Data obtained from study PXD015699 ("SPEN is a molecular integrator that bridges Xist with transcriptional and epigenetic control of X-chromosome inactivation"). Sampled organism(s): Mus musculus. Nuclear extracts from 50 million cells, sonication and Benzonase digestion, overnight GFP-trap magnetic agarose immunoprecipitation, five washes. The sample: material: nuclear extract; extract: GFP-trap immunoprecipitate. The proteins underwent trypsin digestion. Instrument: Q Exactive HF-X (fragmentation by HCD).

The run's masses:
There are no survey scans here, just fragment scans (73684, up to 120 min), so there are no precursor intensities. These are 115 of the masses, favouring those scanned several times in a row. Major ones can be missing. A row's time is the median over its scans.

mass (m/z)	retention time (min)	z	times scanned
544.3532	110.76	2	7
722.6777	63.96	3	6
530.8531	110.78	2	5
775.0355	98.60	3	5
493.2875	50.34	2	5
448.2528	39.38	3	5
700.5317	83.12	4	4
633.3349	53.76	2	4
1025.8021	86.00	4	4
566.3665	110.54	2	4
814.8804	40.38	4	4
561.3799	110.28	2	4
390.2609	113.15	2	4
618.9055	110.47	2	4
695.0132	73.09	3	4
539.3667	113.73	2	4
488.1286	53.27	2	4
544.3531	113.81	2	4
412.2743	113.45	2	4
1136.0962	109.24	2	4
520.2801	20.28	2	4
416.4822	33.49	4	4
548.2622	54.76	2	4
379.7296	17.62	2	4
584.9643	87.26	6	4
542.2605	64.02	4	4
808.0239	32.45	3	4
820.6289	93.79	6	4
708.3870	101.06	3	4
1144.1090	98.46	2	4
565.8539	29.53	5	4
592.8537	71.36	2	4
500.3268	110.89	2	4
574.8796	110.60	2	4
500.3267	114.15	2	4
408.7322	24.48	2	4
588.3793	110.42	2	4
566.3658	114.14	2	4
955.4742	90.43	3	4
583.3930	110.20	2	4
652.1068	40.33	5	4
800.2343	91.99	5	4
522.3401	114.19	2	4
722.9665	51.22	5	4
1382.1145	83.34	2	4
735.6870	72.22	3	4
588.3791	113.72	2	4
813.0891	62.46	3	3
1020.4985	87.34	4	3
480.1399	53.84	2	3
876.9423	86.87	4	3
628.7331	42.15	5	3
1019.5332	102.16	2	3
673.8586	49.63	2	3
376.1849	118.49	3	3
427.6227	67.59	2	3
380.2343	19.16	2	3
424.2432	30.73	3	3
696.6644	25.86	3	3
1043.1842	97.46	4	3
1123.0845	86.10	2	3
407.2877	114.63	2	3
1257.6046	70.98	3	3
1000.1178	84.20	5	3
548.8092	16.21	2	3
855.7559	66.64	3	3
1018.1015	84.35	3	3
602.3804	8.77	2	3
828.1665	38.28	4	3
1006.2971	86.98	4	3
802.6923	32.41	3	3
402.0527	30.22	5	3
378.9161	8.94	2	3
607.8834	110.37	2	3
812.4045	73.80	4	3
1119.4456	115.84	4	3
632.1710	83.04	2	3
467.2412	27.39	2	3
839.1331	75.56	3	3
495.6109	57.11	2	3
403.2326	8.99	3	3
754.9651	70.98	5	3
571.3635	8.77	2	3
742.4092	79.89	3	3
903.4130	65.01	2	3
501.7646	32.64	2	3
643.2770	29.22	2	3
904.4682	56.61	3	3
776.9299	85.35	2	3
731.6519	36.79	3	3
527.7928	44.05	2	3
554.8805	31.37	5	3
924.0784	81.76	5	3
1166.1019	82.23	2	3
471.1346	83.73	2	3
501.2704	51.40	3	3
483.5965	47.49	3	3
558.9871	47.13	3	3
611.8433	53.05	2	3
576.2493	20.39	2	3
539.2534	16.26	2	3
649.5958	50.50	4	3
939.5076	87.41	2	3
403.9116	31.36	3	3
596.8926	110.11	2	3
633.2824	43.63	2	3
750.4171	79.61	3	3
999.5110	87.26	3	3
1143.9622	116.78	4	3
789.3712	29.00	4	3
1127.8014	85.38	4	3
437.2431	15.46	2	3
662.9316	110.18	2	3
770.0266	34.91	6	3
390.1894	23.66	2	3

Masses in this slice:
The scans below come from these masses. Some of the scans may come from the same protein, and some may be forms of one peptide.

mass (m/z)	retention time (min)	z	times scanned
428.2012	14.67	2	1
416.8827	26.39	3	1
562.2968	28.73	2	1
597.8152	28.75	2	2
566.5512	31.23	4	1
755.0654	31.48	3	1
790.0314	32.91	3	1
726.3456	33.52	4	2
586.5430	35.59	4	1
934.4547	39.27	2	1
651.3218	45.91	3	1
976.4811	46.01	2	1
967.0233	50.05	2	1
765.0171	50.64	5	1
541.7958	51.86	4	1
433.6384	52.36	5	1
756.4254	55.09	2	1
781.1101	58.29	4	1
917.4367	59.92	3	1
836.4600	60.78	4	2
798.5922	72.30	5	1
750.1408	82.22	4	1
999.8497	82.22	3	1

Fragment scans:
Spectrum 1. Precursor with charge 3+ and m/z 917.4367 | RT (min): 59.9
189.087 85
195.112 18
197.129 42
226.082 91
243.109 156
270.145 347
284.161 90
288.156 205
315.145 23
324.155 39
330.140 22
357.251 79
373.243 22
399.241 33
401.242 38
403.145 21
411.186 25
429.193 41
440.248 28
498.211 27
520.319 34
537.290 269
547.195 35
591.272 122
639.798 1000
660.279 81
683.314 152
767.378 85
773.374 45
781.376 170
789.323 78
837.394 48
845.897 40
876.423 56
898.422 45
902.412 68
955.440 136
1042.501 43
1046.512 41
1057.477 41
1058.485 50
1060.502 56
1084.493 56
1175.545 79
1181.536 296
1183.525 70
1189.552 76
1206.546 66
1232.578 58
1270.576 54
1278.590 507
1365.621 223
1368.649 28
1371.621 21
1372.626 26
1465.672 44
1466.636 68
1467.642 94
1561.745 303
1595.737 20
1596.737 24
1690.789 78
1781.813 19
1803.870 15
Putative peptide: TSVLGSSEDAIEPVSPPEGMTEPGHAR
Assignment confidence: secure, 99%
Peak annotations:
189.087 85 b2
195.112 18 int(PP)
197.129 42 int(PV)
226.082 91 unknown
243.109 156 unknown
270.145 347 b3-H2O
284.161 90 int(PVS)
288.156 205 b3
315.145 23 unknown
324.155 39 int(PPE)
330.140 22 unknown
357.251 79 unknown
373.243 22 a4
399.241 33 unknown
401.242 38 b4
403.145 21 int(SEDA)
411.186 25 int(SPPE)
429.193 41 unknown
440.248 28 b5-H2O
498.211 27 unknown
520.319 34 unknown
537.290 269 y5
547.195 35 unknown
591.272 122 y11++
639.798 1000 y12++
660.279 81 unknown
683.314 152 y13++
767.378 85 y7
773.374 45 unknown
781.376 170 y15++
789.323 78 unknown
837.394 48 unknown
845.897 40 y16++
876.423 56 unknown
898.422 45 y8
902.412 68 unknown
955.440 136 y9
1042.501 43 b11-H2O
1046.512 41 unknown
1057.477 41 unknown
1058.485 50 unknown
1060.502 56 unknown
1084.493 56 y10
1175.545 79 y23++
1181.536 296 y11
1183.525 70 unknown
1189.552 76 b12
1206.546 66 unknown
1232.578 58 unknown
1270.576 54 unknown
1278.590 507 y12
1365.621 223 y13
1368.649 28 unknown
1371.621 21 unknown
1372.626 26 unknown
1465.672 44 unknown
1466.636 68 unknown
1467.642 94 unknown
1561.745 303 y15
1595.737 20 unknown
1596.737 24 unknown
1690.789 78 y16
1781.813 19 unknown
1803.870 15 y17

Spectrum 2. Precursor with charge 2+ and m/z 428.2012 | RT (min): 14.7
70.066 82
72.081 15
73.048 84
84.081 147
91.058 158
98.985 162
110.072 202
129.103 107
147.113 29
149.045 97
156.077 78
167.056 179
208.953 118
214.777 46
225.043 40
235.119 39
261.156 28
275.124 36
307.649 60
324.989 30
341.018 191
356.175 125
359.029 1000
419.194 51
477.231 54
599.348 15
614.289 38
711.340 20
Putative peptide: GSPHSEGGK
Assignment confidence: secure, 99%
Peak annotations:
70.066 82 P immonium
72.081 15 unknown
73.048 84 unknown
84.081 147 K-NH3 immonium
91.058 158 unknown
98.985 162 unknown
110.072 202 H immonium
129.103 107 y1-H2O
147.113 29 y1
149.045 97 unknown
156.077 78 unknown
167.056 179 unknown
208.953 118 unknown
214.777 46 unknown
225.043 40 unknown
235.119 39 unknown
261.156 28 y3
275.124 36 unknown
307.649 60 y6++
324.989 30 unknown
341.018 191 unknown
356.175 125 y7++
359.029 1000 unknown
419.194 51 parent-H2O++
477.231 54 y5
599.348 15 unknown
614.289 38 y6
711.340 20 y7

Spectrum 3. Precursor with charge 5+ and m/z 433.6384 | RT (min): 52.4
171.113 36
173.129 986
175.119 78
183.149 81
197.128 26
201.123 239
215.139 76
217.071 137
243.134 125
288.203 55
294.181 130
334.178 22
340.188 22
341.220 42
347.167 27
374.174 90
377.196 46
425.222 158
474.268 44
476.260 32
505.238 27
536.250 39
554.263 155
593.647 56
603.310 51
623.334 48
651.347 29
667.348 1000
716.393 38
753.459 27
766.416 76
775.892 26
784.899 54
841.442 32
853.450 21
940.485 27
Putative peptide: GLSKPLEELEKSHLEGELR
Assignment confidence: probable, 90%
Peak annotations:
171.113 36 b2
173.129 986 unknown
175.119 78 y1
183.149 81 unknown
197.128 26 unknown
201.123 239 unknown
215.139 76 unknown
217.071 137 unknown
243.134 125 unknown
288.203 55 y2
294.181 130 unknown
334.178 22 unknown
340.188 22 unknown
341.220 42 unknown
347.167 27 unknown
374.174 90 unknown
377.196 46 unknown
425.222 158 unknown
474.268 44 y4
476.260 32 unknown
505.238 27 unknown
536.250 39 unknown
554.263 155 unknown
593.647 56 y15+++
603.310 51 y5
623.334 48 unknown
651.347 29 unknown
667.348 1000 unknown
716.393 38 y6
753.459 27 unknown
766.416 76 unknown
775.892 26 y13-H2O++
784.899 54 y13++
841.442 32 y14++
853.450 21 y7
940.485 27 y8
Further peaks fit a co-eluting peptide: TVIEMFK, charge 2, m/z 434.24; its peaks: b2 201.123, y2 294.181, y3 425.222, y4 554.263, y5 667.348, y6 766.416

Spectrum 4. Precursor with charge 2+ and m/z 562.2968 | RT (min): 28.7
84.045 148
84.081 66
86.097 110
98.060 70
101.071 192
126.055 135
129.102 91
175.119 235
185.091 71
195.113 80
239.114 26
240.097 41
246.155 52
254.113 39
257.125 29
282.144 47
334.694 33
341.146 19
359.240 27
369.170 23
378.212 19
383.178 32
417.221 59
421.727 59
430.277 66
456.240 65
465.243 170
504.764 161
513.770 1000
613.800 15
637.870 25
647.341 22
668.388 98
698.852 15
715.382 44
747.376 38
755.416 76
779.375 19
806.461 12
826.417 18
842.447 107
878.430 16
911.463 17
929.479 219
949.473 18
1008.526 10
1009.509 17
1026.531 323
Putative peptide: PPSSSHTAIAR
Assignment confidence: secure, 99%
Peak annotations:
84.045 148 unknown
84.081 66 unknown
86.097 110 L/I immonium
98.060 70 unknown
101.071 192 unknown
126.055 135 unknown
129.102 91 unknown
175.119 235 y1
185.091 71 int(PS)
195.113 80 b2
239.114 26 int(HT)
240.097 41 unknown
246.155 52 y2
254.113 39 unknown
257.125 29 unknown
282.144 47 b3
334.694 33 y6++
341.146 19 unknown
359.240 27 y3
369.170 23 unknown
378.212 19 y7++
383.178 32 b8++
417.221 59 unknown
421.727 59 y8++
430.277 66 y4
456.240 65 y9-H2O++
465.243 170 y9++
504.764 161 y10-H2O++
513.770 1000 y10++
613.800 15 unknown
637.870 25 unknown
647.341 22 unknown
668.388 98 y6
698.852 15 unknown
715.382 44 unknown
747.376 38 unknown
755.416 76 y7
779.375 19 unknown
806.461 12 unknown
826.417 18 unknown
842.447 107 y8
878.430 16 b9
911.463 17 y9-H2O
929.479 219 y9
949.473 18 b10
1008.526 10 y10-H2O
1009.509 17 y10-NH3
1026.531 323 y10

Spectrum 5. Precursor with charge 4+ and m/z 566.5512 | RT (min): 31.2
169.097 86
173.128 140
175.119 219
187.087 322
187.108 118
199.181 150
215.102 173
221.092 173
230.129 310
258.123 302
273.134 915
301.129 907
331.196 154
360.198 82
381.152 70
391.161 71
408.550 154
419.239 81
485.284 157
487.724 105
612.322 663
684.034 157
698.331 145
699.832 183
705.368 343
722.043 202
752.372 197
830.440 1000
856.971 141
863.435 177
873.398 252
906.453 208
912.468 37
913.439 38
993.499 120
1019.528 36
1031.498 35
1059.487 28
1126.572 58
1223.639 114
Putative peptide: VDAGHAFLTKPPAREPASSPSK
Assignment confidence: probable, 90%
Peak annotations:
169.097 86 unknown
173.128 140 unknown
175.119 219 unknown
187.087 322 unknown
187.108 118 a2
199.181 150 unknown
215.102 173 b2
221.092 173 unknown
230.129 310 unknown
258.123 302 unknown
273.134 915 unknown
301.129 907 unknown
331.196 154 y3
360.198 82 unknown
381.152 70 int(DAGH)
391.161 71 unknown
408.550 154 y12+++
419.239 81 unknown
485.284 157 unknown
487.724 105 unknown
612.322 663 y12++
684.034 157 unknown
698.331 145 b7
699.832 183 unknown
705.368 343 unknown
722.043 202 y21+++
752.372 197 unknown
830.440 1000 unknown
856.971 141 y16++
863.435 177 unknown
873.398 252 unknown
906.453 208 unknown
912.468 37 b9
913.439 38 unknown
993.499 120 unknown
1019.528 36 unknown
1031.498 35 unknown
1059.487 28 unknown
1126.572 58 y11
1223.639 114 y12

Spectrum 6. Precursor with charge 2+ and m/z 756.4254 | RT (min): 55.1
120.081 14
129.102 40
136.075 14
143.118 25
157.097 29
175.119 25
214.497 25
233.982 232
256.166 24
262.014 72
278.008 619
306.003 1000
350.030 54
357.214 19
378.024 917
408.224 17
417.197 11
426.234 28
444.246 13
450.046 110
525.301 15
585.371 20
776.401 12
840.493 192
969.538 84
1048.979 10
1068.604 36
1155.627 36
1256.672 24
Putative peptide: GVVTSVEPGTPTVLR
Assignment confidence: secure, 99%
Peak annotations:
120.081 14 unknown
129.102 40 a2
136.075 14 unknown
143.118 25 unknown
157.097 29 b2
175.119 25 y1
214.497 25 unknown
233.982 232 unknown
256.166 24 b3
262.014 72 unknown
278.008 619 unknown
306.003 1000 unknown
350.030 54 unknown
357.214 19 b4
378.024 917 unknown
408.224 17 unknown
417.197 11 unknown
426.234 28 b5-H2O
444.246 13 b5
450.046 110 unknown
525.301 15 b6-H2O
585.371 20 y5
776.401 12 unknown
840.493 192 y8
969.538 84 y9
1048.979 10 unknown
1068.604 36 y10
1155.627 36 y11
1256.672 24 y12

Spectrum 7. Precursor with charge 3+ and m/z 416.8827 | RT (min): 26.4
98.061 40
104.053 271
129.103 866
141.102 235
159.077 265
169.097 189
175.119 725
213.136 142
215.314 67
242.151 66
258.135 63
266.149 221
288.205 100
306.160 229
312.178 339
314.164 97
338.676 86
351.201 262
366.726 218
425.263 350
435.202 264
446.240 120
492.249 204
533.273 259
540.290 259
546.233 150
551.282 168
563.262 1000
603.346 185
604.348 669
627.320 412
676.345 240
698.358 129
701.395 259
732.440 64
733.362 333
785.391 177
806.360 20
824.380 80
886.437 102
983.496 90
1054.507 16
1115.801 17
Putative peptide: PPAPTSASDLHR
Assignment confidence: secure, 99%
Peak annotations:
98.061 40 unknown
104.053 271 unknown
129.103 866 unknown
141.102 235 int(PA-CO)
159.077 265 int(SA)
169.097 189 int(PA)
175.119 725 y1
213.136 142 y3++
215.314 67 unknown
242.151 66 unknown
258.135 63 unknown
266.149 221 b3
288.205 100 unknown
306.160 229 unknown
312.178 339 y2
314.164 97 y5++
338.676 86 unknown
351.201 262 unknown
366.726 218 unknown
425.263 350 y3
435.202 264 unknown
446.240 120 b5-H2O
492.249 204 y9++
533.273 259 b6-H2O
540.290 259 y4
546.233 150 unknown
551.282 168 b6
563.262 1000 unknown
603.346 185 unknown
604.348 669 unknown
627.320 412 y5
676.345 240 unknown
698.358 129 y6
701.395 259 unknown
732.440 64 unknown
733.362 333 unknown
785.391 177 y7
806.360 20 unknown
824.380 80 b9
886.437 102 y8
983.496 90 y9
1054.507 16 unknown
1115.801 17 unknown

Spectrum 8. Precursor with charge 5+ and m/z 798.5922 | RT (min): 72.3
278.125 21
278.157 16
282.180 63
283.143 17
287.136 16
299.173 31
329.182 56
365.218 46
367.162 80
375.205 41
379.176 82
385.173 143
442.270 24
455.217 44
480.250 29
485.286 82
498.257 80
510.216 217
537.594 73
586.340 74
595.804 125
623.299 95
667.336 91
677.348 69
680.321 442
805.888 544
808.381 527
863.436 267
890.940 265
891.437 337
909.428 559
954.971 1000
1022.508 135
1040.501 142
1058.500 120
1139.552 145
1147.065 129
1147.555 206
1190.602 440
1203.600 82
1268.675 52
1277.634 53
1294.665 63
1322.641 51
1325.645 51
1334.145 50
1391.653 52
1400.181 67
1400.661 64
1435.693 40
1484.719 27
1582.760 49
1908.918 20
Putative peptide: KLNTHNRNEPEYNIGQPGTEIFNMPAITGAGLMTCR picked at isotope +1
Assignment confidence: probable, 90%
Peak annotations:
278.125 21 y2
278.157 16 unknown
282.180 63 int(PAI)
283.143 17 int(GQP)
287.136 16 int(TGAG)
299.173 31 int(IGQ)
329.182 56 int(LNT)
365.218 46 unknown
367.162 80 unknown
375.205 41 int(IFN)
379.176 82 y3
385.173 143 int(PGTE)
442.270 24 unknown
455.217 44 y9++
480.250 29 unknown
485.286 82 unknown
498.257 80 int(PGTEI)
510.216 217 y4
537.594 73 b13+++
586.340 74 unknown
595.804 125 y12++
623.299 95 y5
667.336 91 b11++
677.348 69 unknown
680.321 442 y6
805.888 544 b13++
808.381 527 y8
863.436 267 unknown
890.940 265 b15++
891.437 337 b15++ 13C
909.428 559 y9
954.971 1000 b16++
1022.508 135 y10
1040.501 142 y20++
1058.500 120 unknown
1139.552 145 unknown
1147.065 129 b20++
1147.555 206 unknown
1190.602 440 y12
1203.600 82 b21++
1268.675 52 unknown
1277.634 53 unknown
1294.665 63 unknown
1322.641 51 unknown
1325.645 51 b23-NH3++
1334.145 50 b23++
1391.653 52 unknown
1400.181 67 unknown
1400.661 64 unknown
1435.693 40 y14
1484.719 27 unknown
1582.760 49 y15
1908.918 20 b16

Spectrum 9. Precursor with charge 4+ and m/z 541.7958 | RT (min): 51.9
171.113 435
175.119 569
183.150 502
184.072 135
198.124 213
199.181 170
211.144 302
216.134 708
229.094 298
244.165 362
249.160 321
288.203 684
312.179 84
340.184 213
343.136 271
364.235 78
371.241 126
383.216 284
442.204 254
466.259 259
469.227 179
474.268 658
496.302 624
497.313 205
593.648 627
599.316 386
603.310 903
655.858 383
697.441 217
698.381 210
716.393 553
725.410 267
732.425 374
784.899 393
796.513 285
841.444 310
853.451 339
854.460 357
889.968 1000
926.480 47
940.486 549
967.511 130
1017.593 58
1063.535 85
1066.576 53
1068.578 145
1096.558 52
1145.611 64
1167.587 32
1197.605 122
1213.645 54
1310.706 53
The same neutral mass as scan 3, at another charge. The peaks in common include scan 3's y4, y5, y6, y7, y8, y13++, y14++ and y15+++.
Putative peptide: GLSKPLEELEKSHLEGELR
Assignment confidence: secure, 99%
Peak annotations:
171.113 435 b2
175.119 569 y1
183.150 502 int(PL-CO)
184.072 135 unknown
198.124 213 int(SK-H2O)
199.181 170 unknown
211.144 302 int(PL)
216.134 708 int(SK)
229.094 298 unknown
244.165 362 unknown
249.160 321 unknown
288.203 684 y2
312.179 84 unknown
340.184 213 int(PLE)
343.136 271 unknown
364.235 78 unknown
371.241 126 unknown
383.216 284 unknown
442.204 254 unknown
466.259 259 unknown
469.227 179 int(PLEE)
474.268 658 y4
496.302 624 unknown
497.313 205 unknown
593.648 627 y15+++
599.316 386 y10++
603.310 903 y5
655.858 383 y11++
697.441 217 unknown
698.381 210 y6-H2O
716.393 553 y6
725.410 267 unknown
732.425 374 unknown
784.899 393 y13++
796.513 285 unknown
841.444 310 y14++
853.451 339 y7
854.460 357 b8
889.968 1000 y15++
926.480 47 unknown
940.486 549 y8
967.511 130 unknown
1017.593 58 unknown
1063.535 85 unknown
1066.576 53 unknown
1068.578 145 y9
1096.558 52 unknown
1145.611 64 unknown
1167.587 32 unknown
1197.605 122 unknown
1213.645 54 unknown
1310.706 53 y11
Further peaks fit a co-eluting peptide: NDTAAVQLHFVSGNNVLAHR, charge 4, m/z 541.53; its peaks: y2 312.179, y3 383.216, y4 496.302, y9 967.511, y10 1066.576, y11 1213.645

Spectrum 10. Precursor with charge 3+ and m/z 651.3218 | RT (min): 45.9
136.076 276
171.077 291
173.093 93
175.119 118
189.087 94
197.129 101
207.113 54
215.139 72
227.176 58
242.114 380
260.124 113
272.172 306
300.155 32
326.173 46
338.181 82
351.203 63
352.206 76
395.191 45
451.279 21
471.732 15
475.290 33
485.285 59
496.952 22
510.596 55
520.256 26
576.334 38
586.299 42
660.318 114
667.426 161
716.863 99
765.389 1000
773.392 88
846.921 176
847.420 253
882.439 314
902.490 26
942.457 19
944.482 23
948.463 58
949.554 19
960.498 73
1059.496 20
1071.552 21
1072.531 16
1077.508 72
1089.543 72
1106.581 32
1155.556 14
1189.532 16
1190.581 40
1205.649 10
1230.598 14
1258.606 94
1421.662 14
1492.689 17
Putative peptide: STAYPLLYRDGEQGEPR
Assignment confidence: secure, 99%
Peak annotations:
136.076 276 Y immonium
171.077 291 b2-H2O
173.093 93 int(TA)
175.119 118 y1
189.087 94 b2
197.129 101 unknown
207.113 54 unknown
215.139 72 unknown
227.176 58 int(LL)
242.114 380 b3-H2O
260.124 113 b3
272.172 306 y2
300.155 32 unknown
326.173 46 unknown
338.181 82 unknown
351.203 63 unknown
352.206 76 unknown
395.191 45 unknown
451.279 21 unknown
471.732 15 unknown
475.290 33 unknown
485.285 59 unknown
496.952 22 unknown
510.596 55 unknown
520.256 26 unknown
576.334 38 unknown
586.299 42 y5
660.318 114 y11++
667.426 161 unknown
716.863 99 y12++
765.389 1000 y13++
773.392 88 unknown
846.921 176 y14++
847.420 253 y14++ 13C
882.439 314 y15++
902.490 26 unknown
942.457 19 unknown
944.482 23 unknown
948.463 58 unknown
949.554 19 unknown
960.498 73 unknown
1059.496 20 unknown
1071.552 21 unknown
1072.531 16 unknown
1077.508 72 unknown
1089.543 72 unknown
1106.581 32 unknown
1155.556 14 unknown
1189.532 16 y10-NH3
1190.581 40 unknown
1205.649 10 unknown
1230.598 14 unknown
1258.606 94 unknown
1421.662 14 unknown
1492.689 17 unknown

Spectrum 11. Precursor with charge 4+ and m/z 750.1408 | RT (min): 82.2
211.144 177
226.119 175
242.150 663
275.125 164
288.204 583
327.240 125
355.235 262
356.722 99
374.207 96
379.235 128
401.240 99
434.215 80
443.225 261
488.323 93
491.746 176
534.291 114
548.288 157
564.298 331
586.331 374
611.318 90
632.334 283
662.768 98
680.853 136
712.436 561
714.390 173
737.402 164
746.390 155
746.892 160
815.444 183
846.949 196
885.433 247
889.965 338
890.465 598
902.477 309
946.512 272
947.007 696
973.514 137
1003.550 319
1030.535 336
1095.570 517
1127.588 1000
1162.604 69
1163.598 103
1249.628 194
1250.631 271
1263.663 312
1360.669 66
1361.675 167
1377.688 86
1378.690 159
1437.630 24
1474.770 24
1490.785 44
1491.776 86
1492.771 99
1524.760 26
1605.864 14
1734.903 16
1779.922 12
Putative peptide: HHPQQLSGPLPAPLYSFPGASCPVLDLR
Assignment confidence: secure, 99%
Peak annotations:
211.144 177 int(PL)
226.119 175 int(PQ)
242.150 663 int(QL)
275.125 164 b2
288.204 583 y2
327.240 125 unknown
355.235 262 unknown
356.722 99 y6++
374.207 96 int(PLY)
379.235 128 int(PLPA)
401.240 99 unknown
434.215 80 b8-H2O++
443.225 261 b8++
488.323 93 unknown
491.746 176 b9++
534.291 114 unknown
548.288 157 b10++
564.298 331 y11++
586.331 374 unknown
611.318 90 int(PQQLSG)
632.334 283 b12++
662.768 98 unknown
680.853 136 unknown
712.436 561 y6
714.390 173 unknown
737.402 164 b14++
746.390 155 unknown
746.892 160 unknown
815.444 183 y7
846.949 196 unknown
885.433 247 b8
889.965 338 unknown
890.465 598 unknown
902.477 309 y8
946.512 272 unknown
947.007 696 unknown
973.514 137 y9
1003.550 319 unknown
1030.535 336 y10
1095.570 517 b10
1127.588 1000 y11
1162.604 69 unknown
1163.598 103 unknown
1249.628 194 unknown
1250.631 271 unknown
1263.663 312 b12
1360.669 66 unknown
1361.675 167 unknown
1377.688 86 unknown
1378.690 159 unknown
1437.630 24 unknown
1474.770 24 unknown
1490.785 44 unknown
1491.776 86 unknown
1492.771 99 unknown
1524.760 26 y14
1605.864 14 unknown
1734.903 16 y16
1779.922 12 unknown

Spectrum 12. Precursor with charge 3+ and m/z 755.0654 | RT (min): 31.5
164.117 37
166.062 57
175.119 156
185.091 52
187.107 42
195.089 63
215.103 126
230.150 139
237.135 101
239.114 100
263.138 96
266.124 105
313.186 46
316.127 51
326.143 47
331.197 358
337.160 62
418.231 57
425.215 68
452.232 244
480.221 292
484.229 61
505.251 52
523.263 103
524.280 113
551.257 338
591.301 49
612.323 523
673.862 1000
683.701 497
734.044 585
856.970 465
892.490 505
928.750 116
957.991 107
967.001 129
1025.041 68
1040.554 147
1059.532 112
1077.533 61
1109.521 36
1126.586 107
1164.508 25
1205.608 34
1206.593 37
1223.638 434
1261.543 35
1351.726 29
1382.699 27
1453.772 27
Same neutral mass as scan 5, in a different charge state and at about the same time. Shared peaks include scan 5's b2, y3, y11, y12, y12++ and y16++.
Putative peptide: VDAGHAFLTKPPAREPASSPSK
Assignment confidence: probable, 90%
Peak annotations:
164.117 37 unknown
166.062 57 unknown
175.119 156 unknown
185.091 52 int(SP)
187.107 42 a2
195.089 63 int(GH)
215.103 126 b2
230.150 139 int(TK)
237.135 101 unknown
239.114 100 unknown
263.138 96 unknown
266.124 105 int(AGH)
313.186 46 y3-H2O
316.127 51 unknown
326.143 47 unknown
331.197 358 y3
337.160 62 int(AGHA)
418.231 57 y4
425.215 68 unknown
452.232 244 unknown
480.221 292 b5
484.229 61 unknown
505.251 52 unknown
523.263 103 a6
524.280 113 unknown
551.257 338 b6
591.301 49 unknown
612.323 523 y12++
673.862 1000 unknown
683.701 497 y20+++
734.044 585 unknown
856.970 465 y16++
892.490 505 y17++
928.750 116 unknown
957.991 107 b19-H2O++
967.001 129 b19++
1025.041 68 y20++
1040.554 147 b10
1059.532 112 unknown
1077.533 61 unknown
1109.521 36 unknown
1126.586 107 y11
1164.508 25 unknown
1205.608 34 unknown
1206.593 37 unknown
1223.638 434 y12
1261.543 35 unknown
1351.726 29 y13
1382.699 27 unknown
1453.772 27 unknown

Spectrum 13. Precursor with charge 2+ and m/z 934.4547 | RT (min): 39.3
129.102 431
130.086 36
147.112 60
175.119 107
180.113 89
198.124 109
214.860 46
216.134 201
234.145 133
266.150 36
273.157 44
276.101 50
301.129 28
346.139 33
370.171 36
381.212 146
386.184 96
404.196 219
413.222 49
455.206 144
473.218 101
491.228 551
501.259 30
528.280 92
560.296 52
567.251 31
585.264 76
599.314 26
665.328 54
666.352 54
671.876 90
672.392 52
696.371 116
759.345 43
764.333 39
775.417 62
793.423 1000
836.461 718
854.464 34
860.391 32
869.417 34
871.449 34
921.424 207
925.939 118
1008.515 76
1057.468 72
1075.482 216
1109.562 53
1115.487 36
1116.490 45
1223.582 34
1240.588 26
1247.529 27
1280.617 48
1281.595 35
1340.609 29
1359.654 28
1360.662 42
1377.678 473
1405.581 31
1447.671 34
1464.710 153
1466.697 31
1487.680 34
Putative peptide: MGSKSPGNTSQPPAFFSK
Assignment confidence: secure, 99%
Peak annotations:
129.102 431 y1-H2O
130.086 36 y1-NH3
147.112 60 y1
175.119 107 unknown
180.113 89 unknown
198.124 109 unknown
214.860 46 unknown
216.134 201 y2-H2O
234.145 133 y2
266.150 36 int(PPA)
273.157 44 int(GSK)
276.101 50 b3
301.129 28 unknown
346.139 33 unknown
370.171 36 int(PGNT)
381.212 146 y3
386.184 96 b4-H2O
404.196 219 b4
413.222 49 unknown
455.206 144 unknown
473.218 101 b5-H2O
491.228 551 b5
501.259 30 unknown
528.280 92 y4
560.296 52 unknown
567.251 31 unknown
585.264 76 int(PGNTSQ)
599.314 26 y5
665.328 54 unknown
666.352 54 unknown
671.876 90 unknown
672.392 52 unknown
696.371 116 y6
759.345 43 b8
764.333 39 unknown
775.417 62 y7-H2O
793.423 1000 y7
836.461 718 unknown
854.464 34 unknown
860.391 32 b9
869.417 34 unknown
871.449 34 unknown
921.424 207 unknown
925.939 118 parent-NH3++
1008.515 76 y9
1057.468 72 b11-H2O
1075.482 216 b11
1109.562 53 y10
1115.487 36 unknown
1116.490 45 unknown
1223.582 34 unknown
1240.588 26 unknown
1247.529 27 unknown
1280.617 48 y12
1281.595 35 unknown
1340.609 29 unknown
1359.654 28 y13-H2O
1360.662 42 y13-NH3
1377.678 473 y13
1405.581 31 unknown
1447.671 34 y14-NH3
1464.710 153 y14
1466.697 31 unknown
1487.680 34 b15

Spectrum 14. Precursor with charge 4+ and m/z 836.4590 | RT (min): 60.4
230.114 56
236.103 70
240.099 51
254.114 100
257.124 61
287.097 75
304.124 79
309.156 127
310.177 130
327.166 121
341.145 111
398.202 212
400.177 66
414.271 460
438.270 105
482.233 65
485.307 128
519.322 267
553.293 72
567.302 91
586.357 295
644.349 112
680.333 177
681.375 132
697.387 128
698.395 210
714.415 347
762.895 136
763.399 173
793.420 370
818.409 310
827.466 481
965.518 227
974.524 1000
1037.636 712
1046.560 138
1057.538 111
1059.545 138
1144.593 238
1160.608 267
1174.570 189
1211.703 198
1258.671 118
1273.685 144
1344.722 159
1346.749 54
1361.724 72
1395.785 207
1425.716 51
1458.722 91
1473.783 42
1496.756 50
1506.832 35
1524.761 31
Putative peptide: LSAEAAHLPHLRPLPESQPSSSPLLQTAPGIK
Assignment confidence: probable, 90%
Peak annotations:
230.114 56 int(QT)
236.103 70 unknown
240.099 51 unknown
254.114 100 unknown
257.124 61 unknown
287.097 75 unknown
304.124 79 unknown
309.156 127 unknown
310.177 130 unknown
327.166 121 int(TAPG)
341.145 111 unknown
398.202 212 int(QTAP)
400.177 66 unknown
414.271 460 y4
438.270 105 unknown
482.233 65 unknown
485.307 128 y5
519.322 267 y10++
553.293 72 unknown
567.302 91 unknown
586.357 295 y6
644.349 112 unknown
680.333 177 b7
681.375 132 unknown
697.387 128 b13++
698.395 210 y14++
714.415 347 y7
762.895 136 unknown
763.399 173 unknown
793.420 370 b8
818.409 310 unknown
827.466 481 unknown
965.518 227 b18-H2O++
974.524 1000 b18++
1037.636 712 y10
1046.560 138 unknown
1057.538 111 unknown
1059.545 138 unknown
1144.593 238 b22-H2O++
1160.608 267 unknown
1174.570 189 unknown
1211.703 198 y12
1258.671 118 b24++
1273.685 144 unknown
1344.722 159 unknown
1346.749 54 unknown
1361.724 72 unknown
1395.785 207 y14
1425.716 51 unknown
1458.722 91 unknown
1473.783 42 unknown
1496.756 50 unknown
1506.832 35 unknown
1524.761 31 unknown

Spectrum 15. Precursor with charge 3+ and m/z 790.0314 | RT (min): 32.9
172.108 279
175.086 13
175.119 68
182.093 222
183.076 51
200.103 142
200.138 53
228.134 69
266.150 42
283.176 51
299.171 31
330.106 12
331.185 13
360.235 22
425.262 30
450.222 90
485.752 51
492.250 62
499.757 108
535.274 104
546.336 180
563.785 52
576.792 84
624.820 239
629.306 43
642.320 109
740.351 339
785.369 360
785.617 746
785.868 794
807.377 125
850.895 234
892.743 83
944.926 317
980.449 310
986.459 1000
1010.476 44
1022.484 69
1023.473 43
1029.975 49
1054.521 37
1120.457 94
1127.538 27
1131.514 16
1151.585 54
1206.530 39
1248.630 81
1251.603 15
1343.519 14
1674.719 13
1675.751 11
Relative to scan 7, this peptide measures about 1119.45 Da heavier. The peaks in common include scan 7's y1, y3 and y9++.
Putative peptide: NLAPHHAS[Phospho]PDPPAPTSASDLHR
Assignment confidence: favoured, 75%
Peak annotations:
172.108 279 unknown
175.086 13 unknown
175.119 68 y1
182.093 222 unknown
183.076 51 unknown
200.103 142 unknown
200.138 53 a2
228.134 69 b2
266.150 42 int(PPA)
283.176 51 unknown
299.171 31 b3
330.106 12 unknown
331.185 13 unknown
360.235 22 unknown
425.262 30 y3
450.222 90 unknown
485.752 51 unknown
492.250 62 y9++
499.757 108 unknown
535.274 104 unknown
546.336 180 unknown
563.785 52 unknown
576.792 84 unknown
624.820 239 y12++
629.306 43 unknown
642.320 109 unknown
740.351 339 unknown
785.369 360 unknown
785.617 746 unknown
785.868 794 unknown
807.377 125 unknown
850.895 234 unknown
892.743 83 unknown
944.926 317 unknown
980.449 310 unknown
986.459 1000 unknown
1010.476 44 unknown
1022.484 69 b10-H3PO4
1023.473 43 unknown
1029.975 49 unknown
1054.521 37 y10
1120.457 94 b10
1127.538 27 unknown
1131.514 16 unknown
1151.585 54 y11
1206.530 39 unknown
1248.630 81 y12
1251.603 15 unknown
1343.519 14 unknown
1674.719 13 unknown
1675.751 11 unknown

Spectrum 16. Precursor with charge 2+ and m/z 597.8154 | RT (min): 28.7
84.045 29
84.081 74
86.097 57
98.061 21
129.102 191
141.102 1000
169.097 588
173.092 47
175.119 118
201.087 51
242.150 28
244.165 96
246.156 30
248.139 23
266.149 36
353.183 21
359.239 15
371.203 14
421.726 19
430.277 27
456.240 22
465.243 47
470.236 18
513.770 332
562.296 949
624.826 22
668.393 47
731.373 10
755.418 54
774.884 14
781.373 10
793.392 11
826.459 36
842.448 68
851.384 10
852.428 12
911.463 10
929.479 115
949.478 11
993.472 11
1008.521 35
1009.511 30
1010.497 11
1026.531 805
Relative to scan 4, the neutral mass is about 71.04 Da heavier. Recurring here: that scan's y4, y7, y8, y8++, y9, y9++, y10 and y10++. Moved by the same mass: scan 4's b2 to 266.149 (b3 here), b3 to 353.183 (b4 here), b9 to 949.478 (b10 here).
Putative peptide: APPSSSHTAIAR
Assignment confidence: secure, 99%
Peak annotations:
84.045 29 unknown
84.081 74 unknown
86.097 57 L/I immonium
98.061 21 unknown
129.102 191 unknown
141.102 1000 a2
169.097 588 b2
173.092 47 int(TA)
175.119 118 y1
201.087 51 unknown
242.150 28 unknown
244.165 96 unknown
246.156 30 y2
248.139 23 b3-H2O
266.149 36 b3
353.183 21 b4
359.239 15 y3
371.203 14 unknown
421.726 19 y8++
430.277 27 y4
456.240 22 y9-H2O++
465.243 47 y9++
470.236 18 unknown
513.770 332 y10++
562.296 949 y11++
624.826 22 unknown
668.393 47 unknown
731.373 10 unknown
755.418 54 y7
774.884 14 unknown
781.373 10 unknown
793.392 11 unknown
826.459 36 unknown
842.448 68 y8
851.384 10 unknown
852.428 12 unknown
911.463 10 y9-H2O
929.479 115 y9
949.478 11 b10
993.472 11 unknown
1008.521 35 y10-H2O
1009.511 30 y10-NH3
1010.497 11 unknown
1026.531 805 y10

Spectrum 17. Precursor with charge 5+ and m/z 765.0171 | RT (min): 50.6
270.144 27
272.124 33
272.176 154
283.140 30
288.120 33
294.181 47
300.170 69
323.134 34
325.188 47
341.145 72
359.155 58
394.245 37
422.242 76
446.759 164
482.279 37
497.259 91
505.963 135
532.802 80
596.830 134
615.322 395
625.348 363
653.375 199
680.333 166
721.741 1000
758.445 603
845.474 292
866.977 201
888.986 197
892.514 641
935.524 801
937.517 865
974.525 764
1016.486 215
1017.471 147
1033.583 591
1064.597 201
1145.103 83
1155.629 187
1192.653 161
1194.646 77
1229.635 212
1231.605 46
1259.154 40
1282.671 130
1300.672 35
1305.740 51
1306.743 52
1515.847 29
Relative to scan 14, this peptide measures about 478.24 Da heavier. Shared peaks include that scan's b7 and b18++. Moved by the same mass, divided by the ion's charge: scan 14's y4 to 892.514 (y8 here), y6 to 1064.597 (y10 here), y7 to 1192.653 (y11 here), y10++ to 758.445 (y14++ here), y14++ to 937.517 (y18++ here).
Putative peptide: LSAEAAHLPHLRPLPESQPSSSPLLQTAPGIKGHQR
Assignment confidence: probable, 90%
Peak annotations:
270.144 27 int(TAP)
272.124 33 int(AEA)
272.176 154 unknown
283.140 30 unknown
288.120 33 int(SAE)
294.181 47 unknown
300.170 69 unknown
323.134 34 unknown
325.188 47 unknown
341.145 72 unknown
359.155 58 int(SAEA)
394.245 37 unknown
422.242 76 unknown
446.759 164 y8++
482.279 37 y9++
497.259 91 y4
505.963 135 y14+++
532.802 80 y10++
596.830 134 y11++
615.322 395 unknown
625.348 363 y5
653.375 199 y12++
680.333 166 b7
721.741 1000 unknown
758.445 603 y14++
845.474 292 y16++
866.977 201 b16++
888.986 197 y17++
892.514 641 y8
935.524 801 unknown
937.517 865 y18++
974.525 764 b18++
1016.486 215 unknown
1017.471 147 unknown
1033.583 591 unknown
1064.597 201 y10
1145.103 83 unknown
1155.629 187 unknown
1192.653 161 y11
1194.646 77 unknown
1229.635 212 unknown
1231.605 46 unknown
1259.154 40 unknown
1282.671 130 unknown
1300.672 35 unknown
1305.740 51 y12
1306.743 52 y12 13C
1515.847 29 unknown

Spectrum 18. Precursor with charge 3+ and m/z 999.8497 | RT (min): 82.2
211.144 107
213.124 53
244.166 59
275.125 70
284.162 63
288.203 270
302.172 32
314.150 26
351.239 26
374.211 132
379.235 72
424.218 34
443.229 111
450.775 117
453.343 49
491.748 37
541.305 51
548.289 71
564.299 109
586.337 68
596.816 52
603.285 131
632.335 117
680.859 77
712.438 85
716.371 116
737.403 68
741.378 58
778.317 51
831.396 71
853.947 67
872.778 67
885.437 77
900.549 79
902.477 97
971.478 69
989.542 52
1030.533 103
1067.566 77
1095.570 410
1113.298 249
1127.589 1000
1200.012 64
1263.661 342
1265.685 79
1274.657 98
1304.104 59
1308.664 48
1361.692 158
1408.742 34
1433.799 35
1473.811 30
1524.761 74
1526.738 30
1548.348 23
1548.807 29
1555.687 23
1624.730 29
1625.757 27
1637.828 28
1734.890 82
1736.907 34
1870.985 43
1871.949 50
The same neutral mass as scan 11, at another charge and at about the same time. Recurring here: that scan's y2, y6, y8, y10, y11, y11++, y14 and y16.
Putative peptide: HHPQQLSGPLPAPLYSFPGASCPVLDLR
Assignment confidence: secure, 99%
Peak annotations:
211.144 107 int(PL)
213.124 53 unknown
244.166 59 unknown
275.125 70 b2
284.162 63 unknown
288.203 270 y2
302.172 32 unknown
314.150 26 unknown
351.239 26 unknown
374.211 132 int(PLY)
379.235 72 int(PLPA)
424.218 34 unknown
443.229 111 y8-NH3++
450.775 117 unknown
453.343 49 unknown
491.748 37 b9++
541.305 51 unknown
548.289 71 b10++
564.299 109 y11++
586.337 68 unknown
596.816 52 b11++
603.285 131 unknown
632.335 117 b12++
680.859 77 b13++
712.438 85 y6
716.371 116 unknown
737.403 68 b14++
741.378 58 b6
778.317 51 unknown
831.396 71 unknown
853.947 67 unknown
872.778 67 unknown
885.437 77 b8
900.549 79 unknown
902.477 97 y8
971.478 69 unknown
989.542 52 unknown
1030.533 103 y10
1067.566 77 unknown
1095.570 410 b10
1113.298 249 unknown
1127.589 1000 y11
1200.012 64 unknown
1263.661 342 b12
1265.685 79 unknown
1274.657 98 y12
1304.104 59 unknown
1308.664 48 unknown
1361.692 158 y13
1408.742 34 unknown
1433.799 35 unknown
1473.811 30 b14
1524.761 74 y14
1526.738 30 unknown
1548.348 23 unknown
1548.807 29 unknown
1555.687 23 unknown
1624.730 29 unknown
1625.757 27 unknown
1637.828 28 y15
1734.890 82 y16
1736.907 34 unknown
1870.985 43 unknown
1871.949 50 unknown

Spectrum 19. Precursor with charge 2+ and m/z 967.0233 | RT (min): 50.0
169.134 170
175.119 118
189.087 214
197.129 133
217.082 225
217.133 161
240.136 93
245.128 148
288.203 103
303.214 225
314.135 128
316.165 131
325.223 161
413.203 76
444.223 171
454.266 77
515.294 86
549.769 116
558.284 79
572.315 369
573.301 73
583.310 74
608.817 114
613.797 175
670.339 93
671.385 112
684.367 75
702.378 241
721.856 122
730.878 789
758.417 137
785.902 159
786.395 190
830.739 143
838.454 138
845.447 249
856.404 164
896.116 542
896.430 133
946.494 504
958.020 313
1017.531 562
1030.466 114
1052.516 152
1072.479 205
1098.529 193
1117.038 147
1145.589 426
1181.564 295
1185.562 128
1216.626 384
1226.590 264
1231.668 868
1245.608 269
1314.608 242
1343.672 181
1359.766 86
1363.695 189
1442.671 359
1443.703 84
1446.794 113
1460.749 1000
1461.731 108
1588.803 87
Putative peptide: EKTQSKPFSIQELELR
Assignment confidence: probable, 90%
Peak annotations:
169.134 170 unknown
175.119 118 y1
189.087 214 unknown
197.129 133 unknown
217.082 225 unknown
217.133 161 unknown
240.136 93 b2-H2O
245.128 148 unknown
288.203 103 y2
303.214 225 unknown
314.135 128 unknown
316.165 131 unknown
325.223 161 unknown
413.203 76 unknown
444.223 171 unknown
454.266 77 unknown
515.294 86 unknown
549.769 116 unknown
558.284 79 unknown
572.315 369 unknown
573.301 73 unknown
583.310 74 unknown
608.817 114 unknown
613.797 175 unknown
670.339 93 unknown
671.385 112 y11-H2O++
684.367 75 b6-H2O
702.378 241 b6
721.856 122 unknown
730.878 789 unknown
758.417 137 unknown
785.902 159 unknown
786.395 190 unknown
830.739 143 unknown
838.454 138 y14++
845.447 249 unknown
856.404 164 unknown
896.116 542 unknown
896.430 133 unknown
946.494 504 b8
958.020 313 parent-H2O++
1017.531 562 unknown
1030.466 114 unknown
1052.516 152 unknown
1072.479 205 unknown
1098.529 193 unknown
1117.038 147 unknown
1145.589 426 unknown
1181.564 295 unknown
1185.562 128 unknown
1216.626 384 unknown
1226.590 264 unknown
1231.668 868 y10
1245.608 269 unknown
1314.608 242 unknown
1343.672 181 unknown
1359.766 86 y11
1363.695 189 unknown
1442.671 359 unknown
1443.703 84 unknown
1446.794 113 y12
1460.749 1000 unknown
1461.731 108 unknown
1588.803 87 unknown

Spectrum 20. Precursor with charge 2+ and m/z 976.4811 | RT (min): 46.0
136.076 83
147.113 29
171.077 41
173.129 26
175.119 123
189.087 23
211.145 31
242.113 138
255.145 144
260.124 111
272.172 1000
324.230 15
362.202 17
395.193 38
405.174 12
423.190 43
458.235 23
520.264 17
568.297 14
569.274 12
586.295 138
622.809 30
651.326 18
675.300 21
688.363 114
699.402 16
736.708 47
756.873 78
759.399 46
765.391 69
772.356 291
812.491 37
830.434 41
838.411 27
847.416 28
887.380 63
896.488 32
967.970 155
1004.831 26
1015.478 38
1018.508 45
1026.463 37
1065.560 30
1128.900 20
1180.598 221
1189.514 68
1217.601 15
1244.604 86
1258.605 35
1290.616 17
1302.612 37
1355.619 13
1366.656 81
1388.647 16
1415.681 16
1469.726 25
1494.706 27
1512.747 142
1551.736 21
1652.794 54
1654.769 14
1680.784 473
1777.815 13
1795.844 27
Same neutral mass as scan 10, in a different charge state and at about the same time. The peaks in common include that scan's b2, b3, y1, y2, y5 and y13++.
Putative peptide: STAYPLLYRDGEQGEPR
Assignment confidence: secure, 99%
Peak annotations:
136.076 83 Y immonium
147.113 29 unknown
171.077 41 b2-H2O
173.129 26 unknown
175.119 123 y1
189.087 23 b2
211.145 31 int(PL)
242.113 138 b3-H2O
255.145 144 y2-NH3
260.124 111 b3
272.172 1000 y2
324.230 15 int(PLL)
362.202 17 unknown
395.193 38 a4
405.174 12 b4-H2O
423.190 43 b4
458.235 23 y4
520.264 17 unknown
568.297 14 unknown
569.274 12 y5-NH3
586.295 138 y5
622.809 30 unknown
651.326 18 y11-H2O++
675.300 21 unknown
688.363 114 unknown
699.402 16 unknown
736.708 47 unknown
756.873 78 y13-NH3++
759.399 46 unknown
765.391 69 y13++
772.356 291 y7
812.491 37 unknown
830.434 41 unknown
838.411 27 y14-NH3++
847.416 28 unknown
887.380 63 y8
896.488 32 unknown
967.970 155 parent-NH3++
1004.831 26 unknown
1015.478 38 unknown
1018.508 45 unknown
1026.463 37 y9-NH3
1065.560 30 b9
1128.900 20 unknown
1180.598 221 b10
1189.514 68 y10-NH3
1217.601 15 unknown
1244.604 86 unknown
1258.605 35 unknown
1290.616 17 unknown
1302.612 37 y11-NH3
1355.619 13 unknown
1366.656 81 b12
1388.647 16 unknown
1415.681 16 y12-NH3
1469.726 25 unknown
1494.706 27 b13
1512.747 142 y13-NH3
1551.736 21 b14
1652.794 54 a15
1654.769 14 unknown
1680.784 473 b15
1777.815 13 b16
1795.844 27 unknown

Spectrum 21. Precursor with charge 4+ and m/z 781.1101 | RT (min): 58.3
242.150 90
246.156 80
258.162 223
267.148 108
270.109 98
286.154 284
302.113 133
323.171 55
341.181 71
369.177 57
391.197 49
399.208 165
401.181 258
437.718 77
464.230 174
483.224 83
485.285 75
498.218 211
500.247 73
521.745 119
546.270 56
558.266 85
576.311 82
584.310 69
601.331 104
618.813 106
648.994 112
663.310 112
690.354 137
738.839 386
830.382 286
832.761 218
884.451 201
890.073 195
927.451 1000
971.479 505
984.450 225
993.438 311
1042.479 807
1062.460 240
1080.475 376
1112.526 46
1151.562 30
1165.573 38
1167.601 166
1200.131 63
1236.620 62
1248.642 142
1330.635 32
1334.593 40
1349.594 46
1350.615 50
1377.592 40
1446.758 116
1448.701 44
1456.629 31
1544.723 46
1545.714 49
Putative peptide: SLGYHSGAGYSPDGVEPIS[Phospho]PVSSPSLTHDK
Assignment confidence: probable, 90%
Peak annotations:
242.150 90 unknown
246.156 80 unknown
258.162 223 unknown
267.148 108 unknown
270.109 98 int(PDG)
286.154 284 unknown
302.113 133 unknown
323.171 55 unknown
341.181 71 unknown
369.177 57 int(PDGV)
391.197 49 unknown
399.208 165 y7++
401.181 258 unknown
437.718 77 unknown
464.230 174 unknown
483.224 83 y13+++
485.285 75 unknown
498.218 211 int(PDGVE)
500.247 73 y4
521.745 119 unknown
546.270 56 unknown
558.266 85 b5
576.311 82 unknown
584.310 69 y11++
601.331 104 unknown
618.813 106 y12-H3PO4++
648.994 112 unknown
663.310 112 unknown
690.354 137 unknown
738.839 386 unknown
830.382 286 b9
832.761 218 unknown
884.451 201 y8
890.073 195 unknown
927.451 1000 unknown
971.479 505 y9
984.450 225 unknown
993.438 311 b10
1042.479 807 unknown
1062.460 240 b11-H2O
1080.475 376 b11
1112.526 46 unknown
1151.562 30 unknown
1165.573 38 unknown
1167.601 166 y11
1200.131 63 unknown
1236.620 62 y12-H3PO4
1248.642 142 unknown
1330.635 32 unknown
1334.593 40 y12
1349.594 46 b14
1350.615 50 unknown
1377.592 40 unknown
1446.758 116 y14-H3PO4
1448.701 44 unknown
1456.629 31 unknown
1544.723 46 y14
1545.714 49 y14 13C

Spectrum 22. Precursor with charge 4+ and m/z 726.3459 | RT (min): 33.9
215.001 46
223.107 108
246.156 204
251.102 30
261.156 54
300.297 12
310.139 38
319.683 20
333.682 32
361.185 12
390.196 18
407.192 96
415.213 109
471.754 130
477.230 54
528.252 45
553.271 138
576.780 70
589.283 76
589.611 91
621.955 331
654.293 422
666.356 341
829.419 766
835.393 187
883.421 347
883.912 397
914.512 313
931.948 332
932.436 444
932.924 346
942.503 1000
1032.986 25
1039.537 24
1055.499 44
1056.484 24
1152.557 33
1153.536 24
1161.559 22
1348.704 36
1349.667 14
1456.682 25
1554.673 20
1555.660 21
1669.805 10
Putative peptide: RPPSDLYLPPPDHGTPARGS[Phospho]PHSEGGK
Assignment confidence: favoured, 75%
Could also be: RPPSDLYLPPPDHGT[Phospho]PARGSPHSEGGK - outside chance, 10%
Peak annotations for the first candidate:
215.001 46 unknown
223.107 108 unknown
246.156 204 unknown
251.102 30 unknown
261.156 54 y3
300.297 12 unknown
310.139 38 int(PPD)
319.683 20 unknown
333.682 32 b6++
361.185 12 unknown
390.196 18 y4
407.192 96 int(PPPD)
415.213 109 b7++
471.754 130 b8++
477.230 54 y5
528.252 45 unknown
553.271 138 b5
576.780 70 unknown
589.283 76 unknown
589.611 91 unknown
621.955 331 unknown
654.293 422 y19+++
666.356 341 b6
829.419 766 b7
835.393 187 unknown
883.421 347 y18-H3PO4++
883.912 397 unknown
914.512 313 a8
931.948 332 y19-H3PO4++
932.436 444 unknown
932.924 346 unknown
942.503 1000 b8
1032.986 25 unknown
1039.537 24 unknown
1055.499 44 unknown
1056.484 24 unknown
1152.557 33 unknown
1153.536 24 unknown
1161.559 22 unknown
1348.704 36 unknown
1349.667 14 unknown
1456.682 25 unknown
1554.673 20 y15
1555.660 21 unknown
1669.805 10 unknown

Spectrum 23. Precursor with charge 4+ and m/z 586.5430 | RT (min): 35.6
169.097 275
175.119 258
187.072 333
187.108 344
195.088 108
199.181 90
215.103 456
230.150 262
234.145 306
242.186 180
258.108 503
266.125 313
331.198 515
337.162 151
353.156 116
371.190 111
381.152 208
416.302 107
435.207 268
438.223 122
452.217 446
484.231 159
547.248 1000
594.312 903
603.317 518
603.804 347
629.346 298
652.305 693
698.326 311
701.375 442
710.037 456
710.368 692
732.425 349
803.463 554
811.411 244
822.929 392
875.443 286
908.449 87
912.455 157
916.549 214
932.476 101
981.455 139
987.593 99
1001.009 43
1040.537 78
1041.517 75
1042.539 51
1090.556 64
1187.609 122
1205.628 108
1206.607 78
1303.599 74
Compared with scan 5, this peptide measures about 79.97 Da heavier. The peaks in common include scan 5's b2, b7, b9 and y3. Moved by the same mass, divided by the ion's charge: scan 5's y12 to 1303.599, y12++ to 652.305, y12+++ to 435.207.
Putative peptide: VDAGHAFLTKPPAREPASS[Phospho]PSK
Assignment confidence: favoured, 70%
Could also be: VDAGHAFLTKPPAREPAS[Phospho]SPSK - outside chance, 15%
Peak annotations for the first candidate:
169.097 275 unknown
175.119 258 unknown
187.072 333 unknown
187.108 344 a2
195.088 108 unknown
199.181 90 unknown
215.103 456 b2
230.150 262 unknown
234.145 306 y2
242.186 180 unknown
258.108 503 unknown
266.125 313 int(AGH)
331.198 515 y3
337.162 151 int(AGHA)
353.156 116 unknown
371.190 111 unknown
381.152 208 int(DAGH)
416.302 107 unknown
435.207 268 y12+++
438.223 122 unknown
452.217 446 unknown
484.231 159 unknown
547.248 1000 unknown
594.312 903 unknown
603.317 518 y12-H3PO4++
603.804 347 unknown
629.346 298 unknown
652.305 693 y12++
698.326 311 b7
701.375 442 unknown
710.037 456 unknown
710.368 692 unknown
732.425 349 unknown
803.463 554 unknown
811.411 244 b8
822.929 392 unknown
875.443 286 unknown
908.449 87 unknown
912.455 157 b9
916.549 214 unknown
932.476 101 y17++
981.455 139 unknown
987.593 99 unknown
1001.009 43 y18++
1040.537 78 unknown
1041.517 75 unknown
1042.539 51 unknown
1090.556 64 unknown
1187.609 122 unknown
1205.628 108 y12-H3PO4
1206.607 78 unknown
1303.599 74 y12

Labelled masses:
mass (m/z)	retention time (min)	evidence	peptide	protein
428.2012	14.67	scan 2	GSPHSEGGK	Ncor2
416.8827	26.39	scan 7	PPAPTSASDLHR	Ncor2
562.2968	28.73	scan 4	PPSSSHTAIAR	Ncor2
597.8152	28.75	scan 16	APPSSSHTAIAR	Ncor2
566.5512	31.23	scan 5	VDAGHAFLTKPPAREPASSPSK	Ncor2
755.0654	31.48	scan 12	VDAGHAFLTKPPAREPASSPSK	Ncor2
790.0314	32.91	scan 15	NLAPHHAS[Phospho]PDPPAPTSASDLHR (uncertain)	Ncor2, if the peptide is right
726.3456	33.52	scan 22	RPPSDLYLPPPDHGTPARGS[Phospho]PHSEGGK (site uncertain)	Ncor2
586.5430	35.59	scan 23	VDAGHAFLTKPPAREPASS[Phospho]PSK (site uncertain)	Ncor2
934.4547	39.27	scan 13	MGSKSPGNTSQPPAFFSK	Ncor2
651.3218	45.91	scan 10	STAYPLLYRDGEQGEPR	Ncor2
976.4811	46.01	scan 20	STAYPLLYRDGEQGEPR	Ncor2
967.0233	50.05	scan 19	EKTQSKPFSIQELELR	Ncor2
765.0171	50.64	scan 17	LSAEAAHLPHLRPLPESQPSSSPLLQTAPGIKGHQR	Ncor2
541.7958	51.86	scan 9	GLSKPLEELEKSHLEGELR	Ncor2
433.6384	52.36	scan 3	GLSKPLEELEKSHLEGELR	Ncor2
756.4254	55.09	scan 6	GVVTSVEPGTPTVLR	Ncor2
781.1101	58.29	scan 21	SLGYHSGAGYSPDGVEPIS[Phospho]PVSSPSLTHDK	Ncor2
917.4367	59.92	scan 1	TSVLGSSEDAIEPVSPPEGMTEPGHAR	Ncor2
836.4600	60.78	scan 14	LSAEAAHLPHLRPLPESQPSSSPLLQTAPGIK	Ncor2
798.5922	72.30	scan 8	KLNTHNRNEPEYNIGQPGTEIFNMPAITGAGLMTCR picked at isotope +1	Ncor2
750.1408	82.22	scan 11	HHPQQLSGPLPAPLYSFPGASCPVLDLR	Ncor2
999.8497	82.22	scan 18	HHPQQLSGPLPAPLYSFPGASCPVLDLR	Ncor2

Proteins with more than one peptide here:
- Scans 1, 2, 3, 4, 5, 6, 7, 8, 9, 10, 11, 12, 13, 14, 16, 17, 18, 19, 20, 21, 22 and 23: 17 peptides of Nuclear receptor corepressor 2 (Ncor2, Q9WU42). These scans cover residues 1840-1854, 1911-1932, 1940-1951, 1966-2042, 2051-2086, 2105-2159, 2167-2228 and 2247-2282 of its 2472 residues. Scan 15 may belong here too.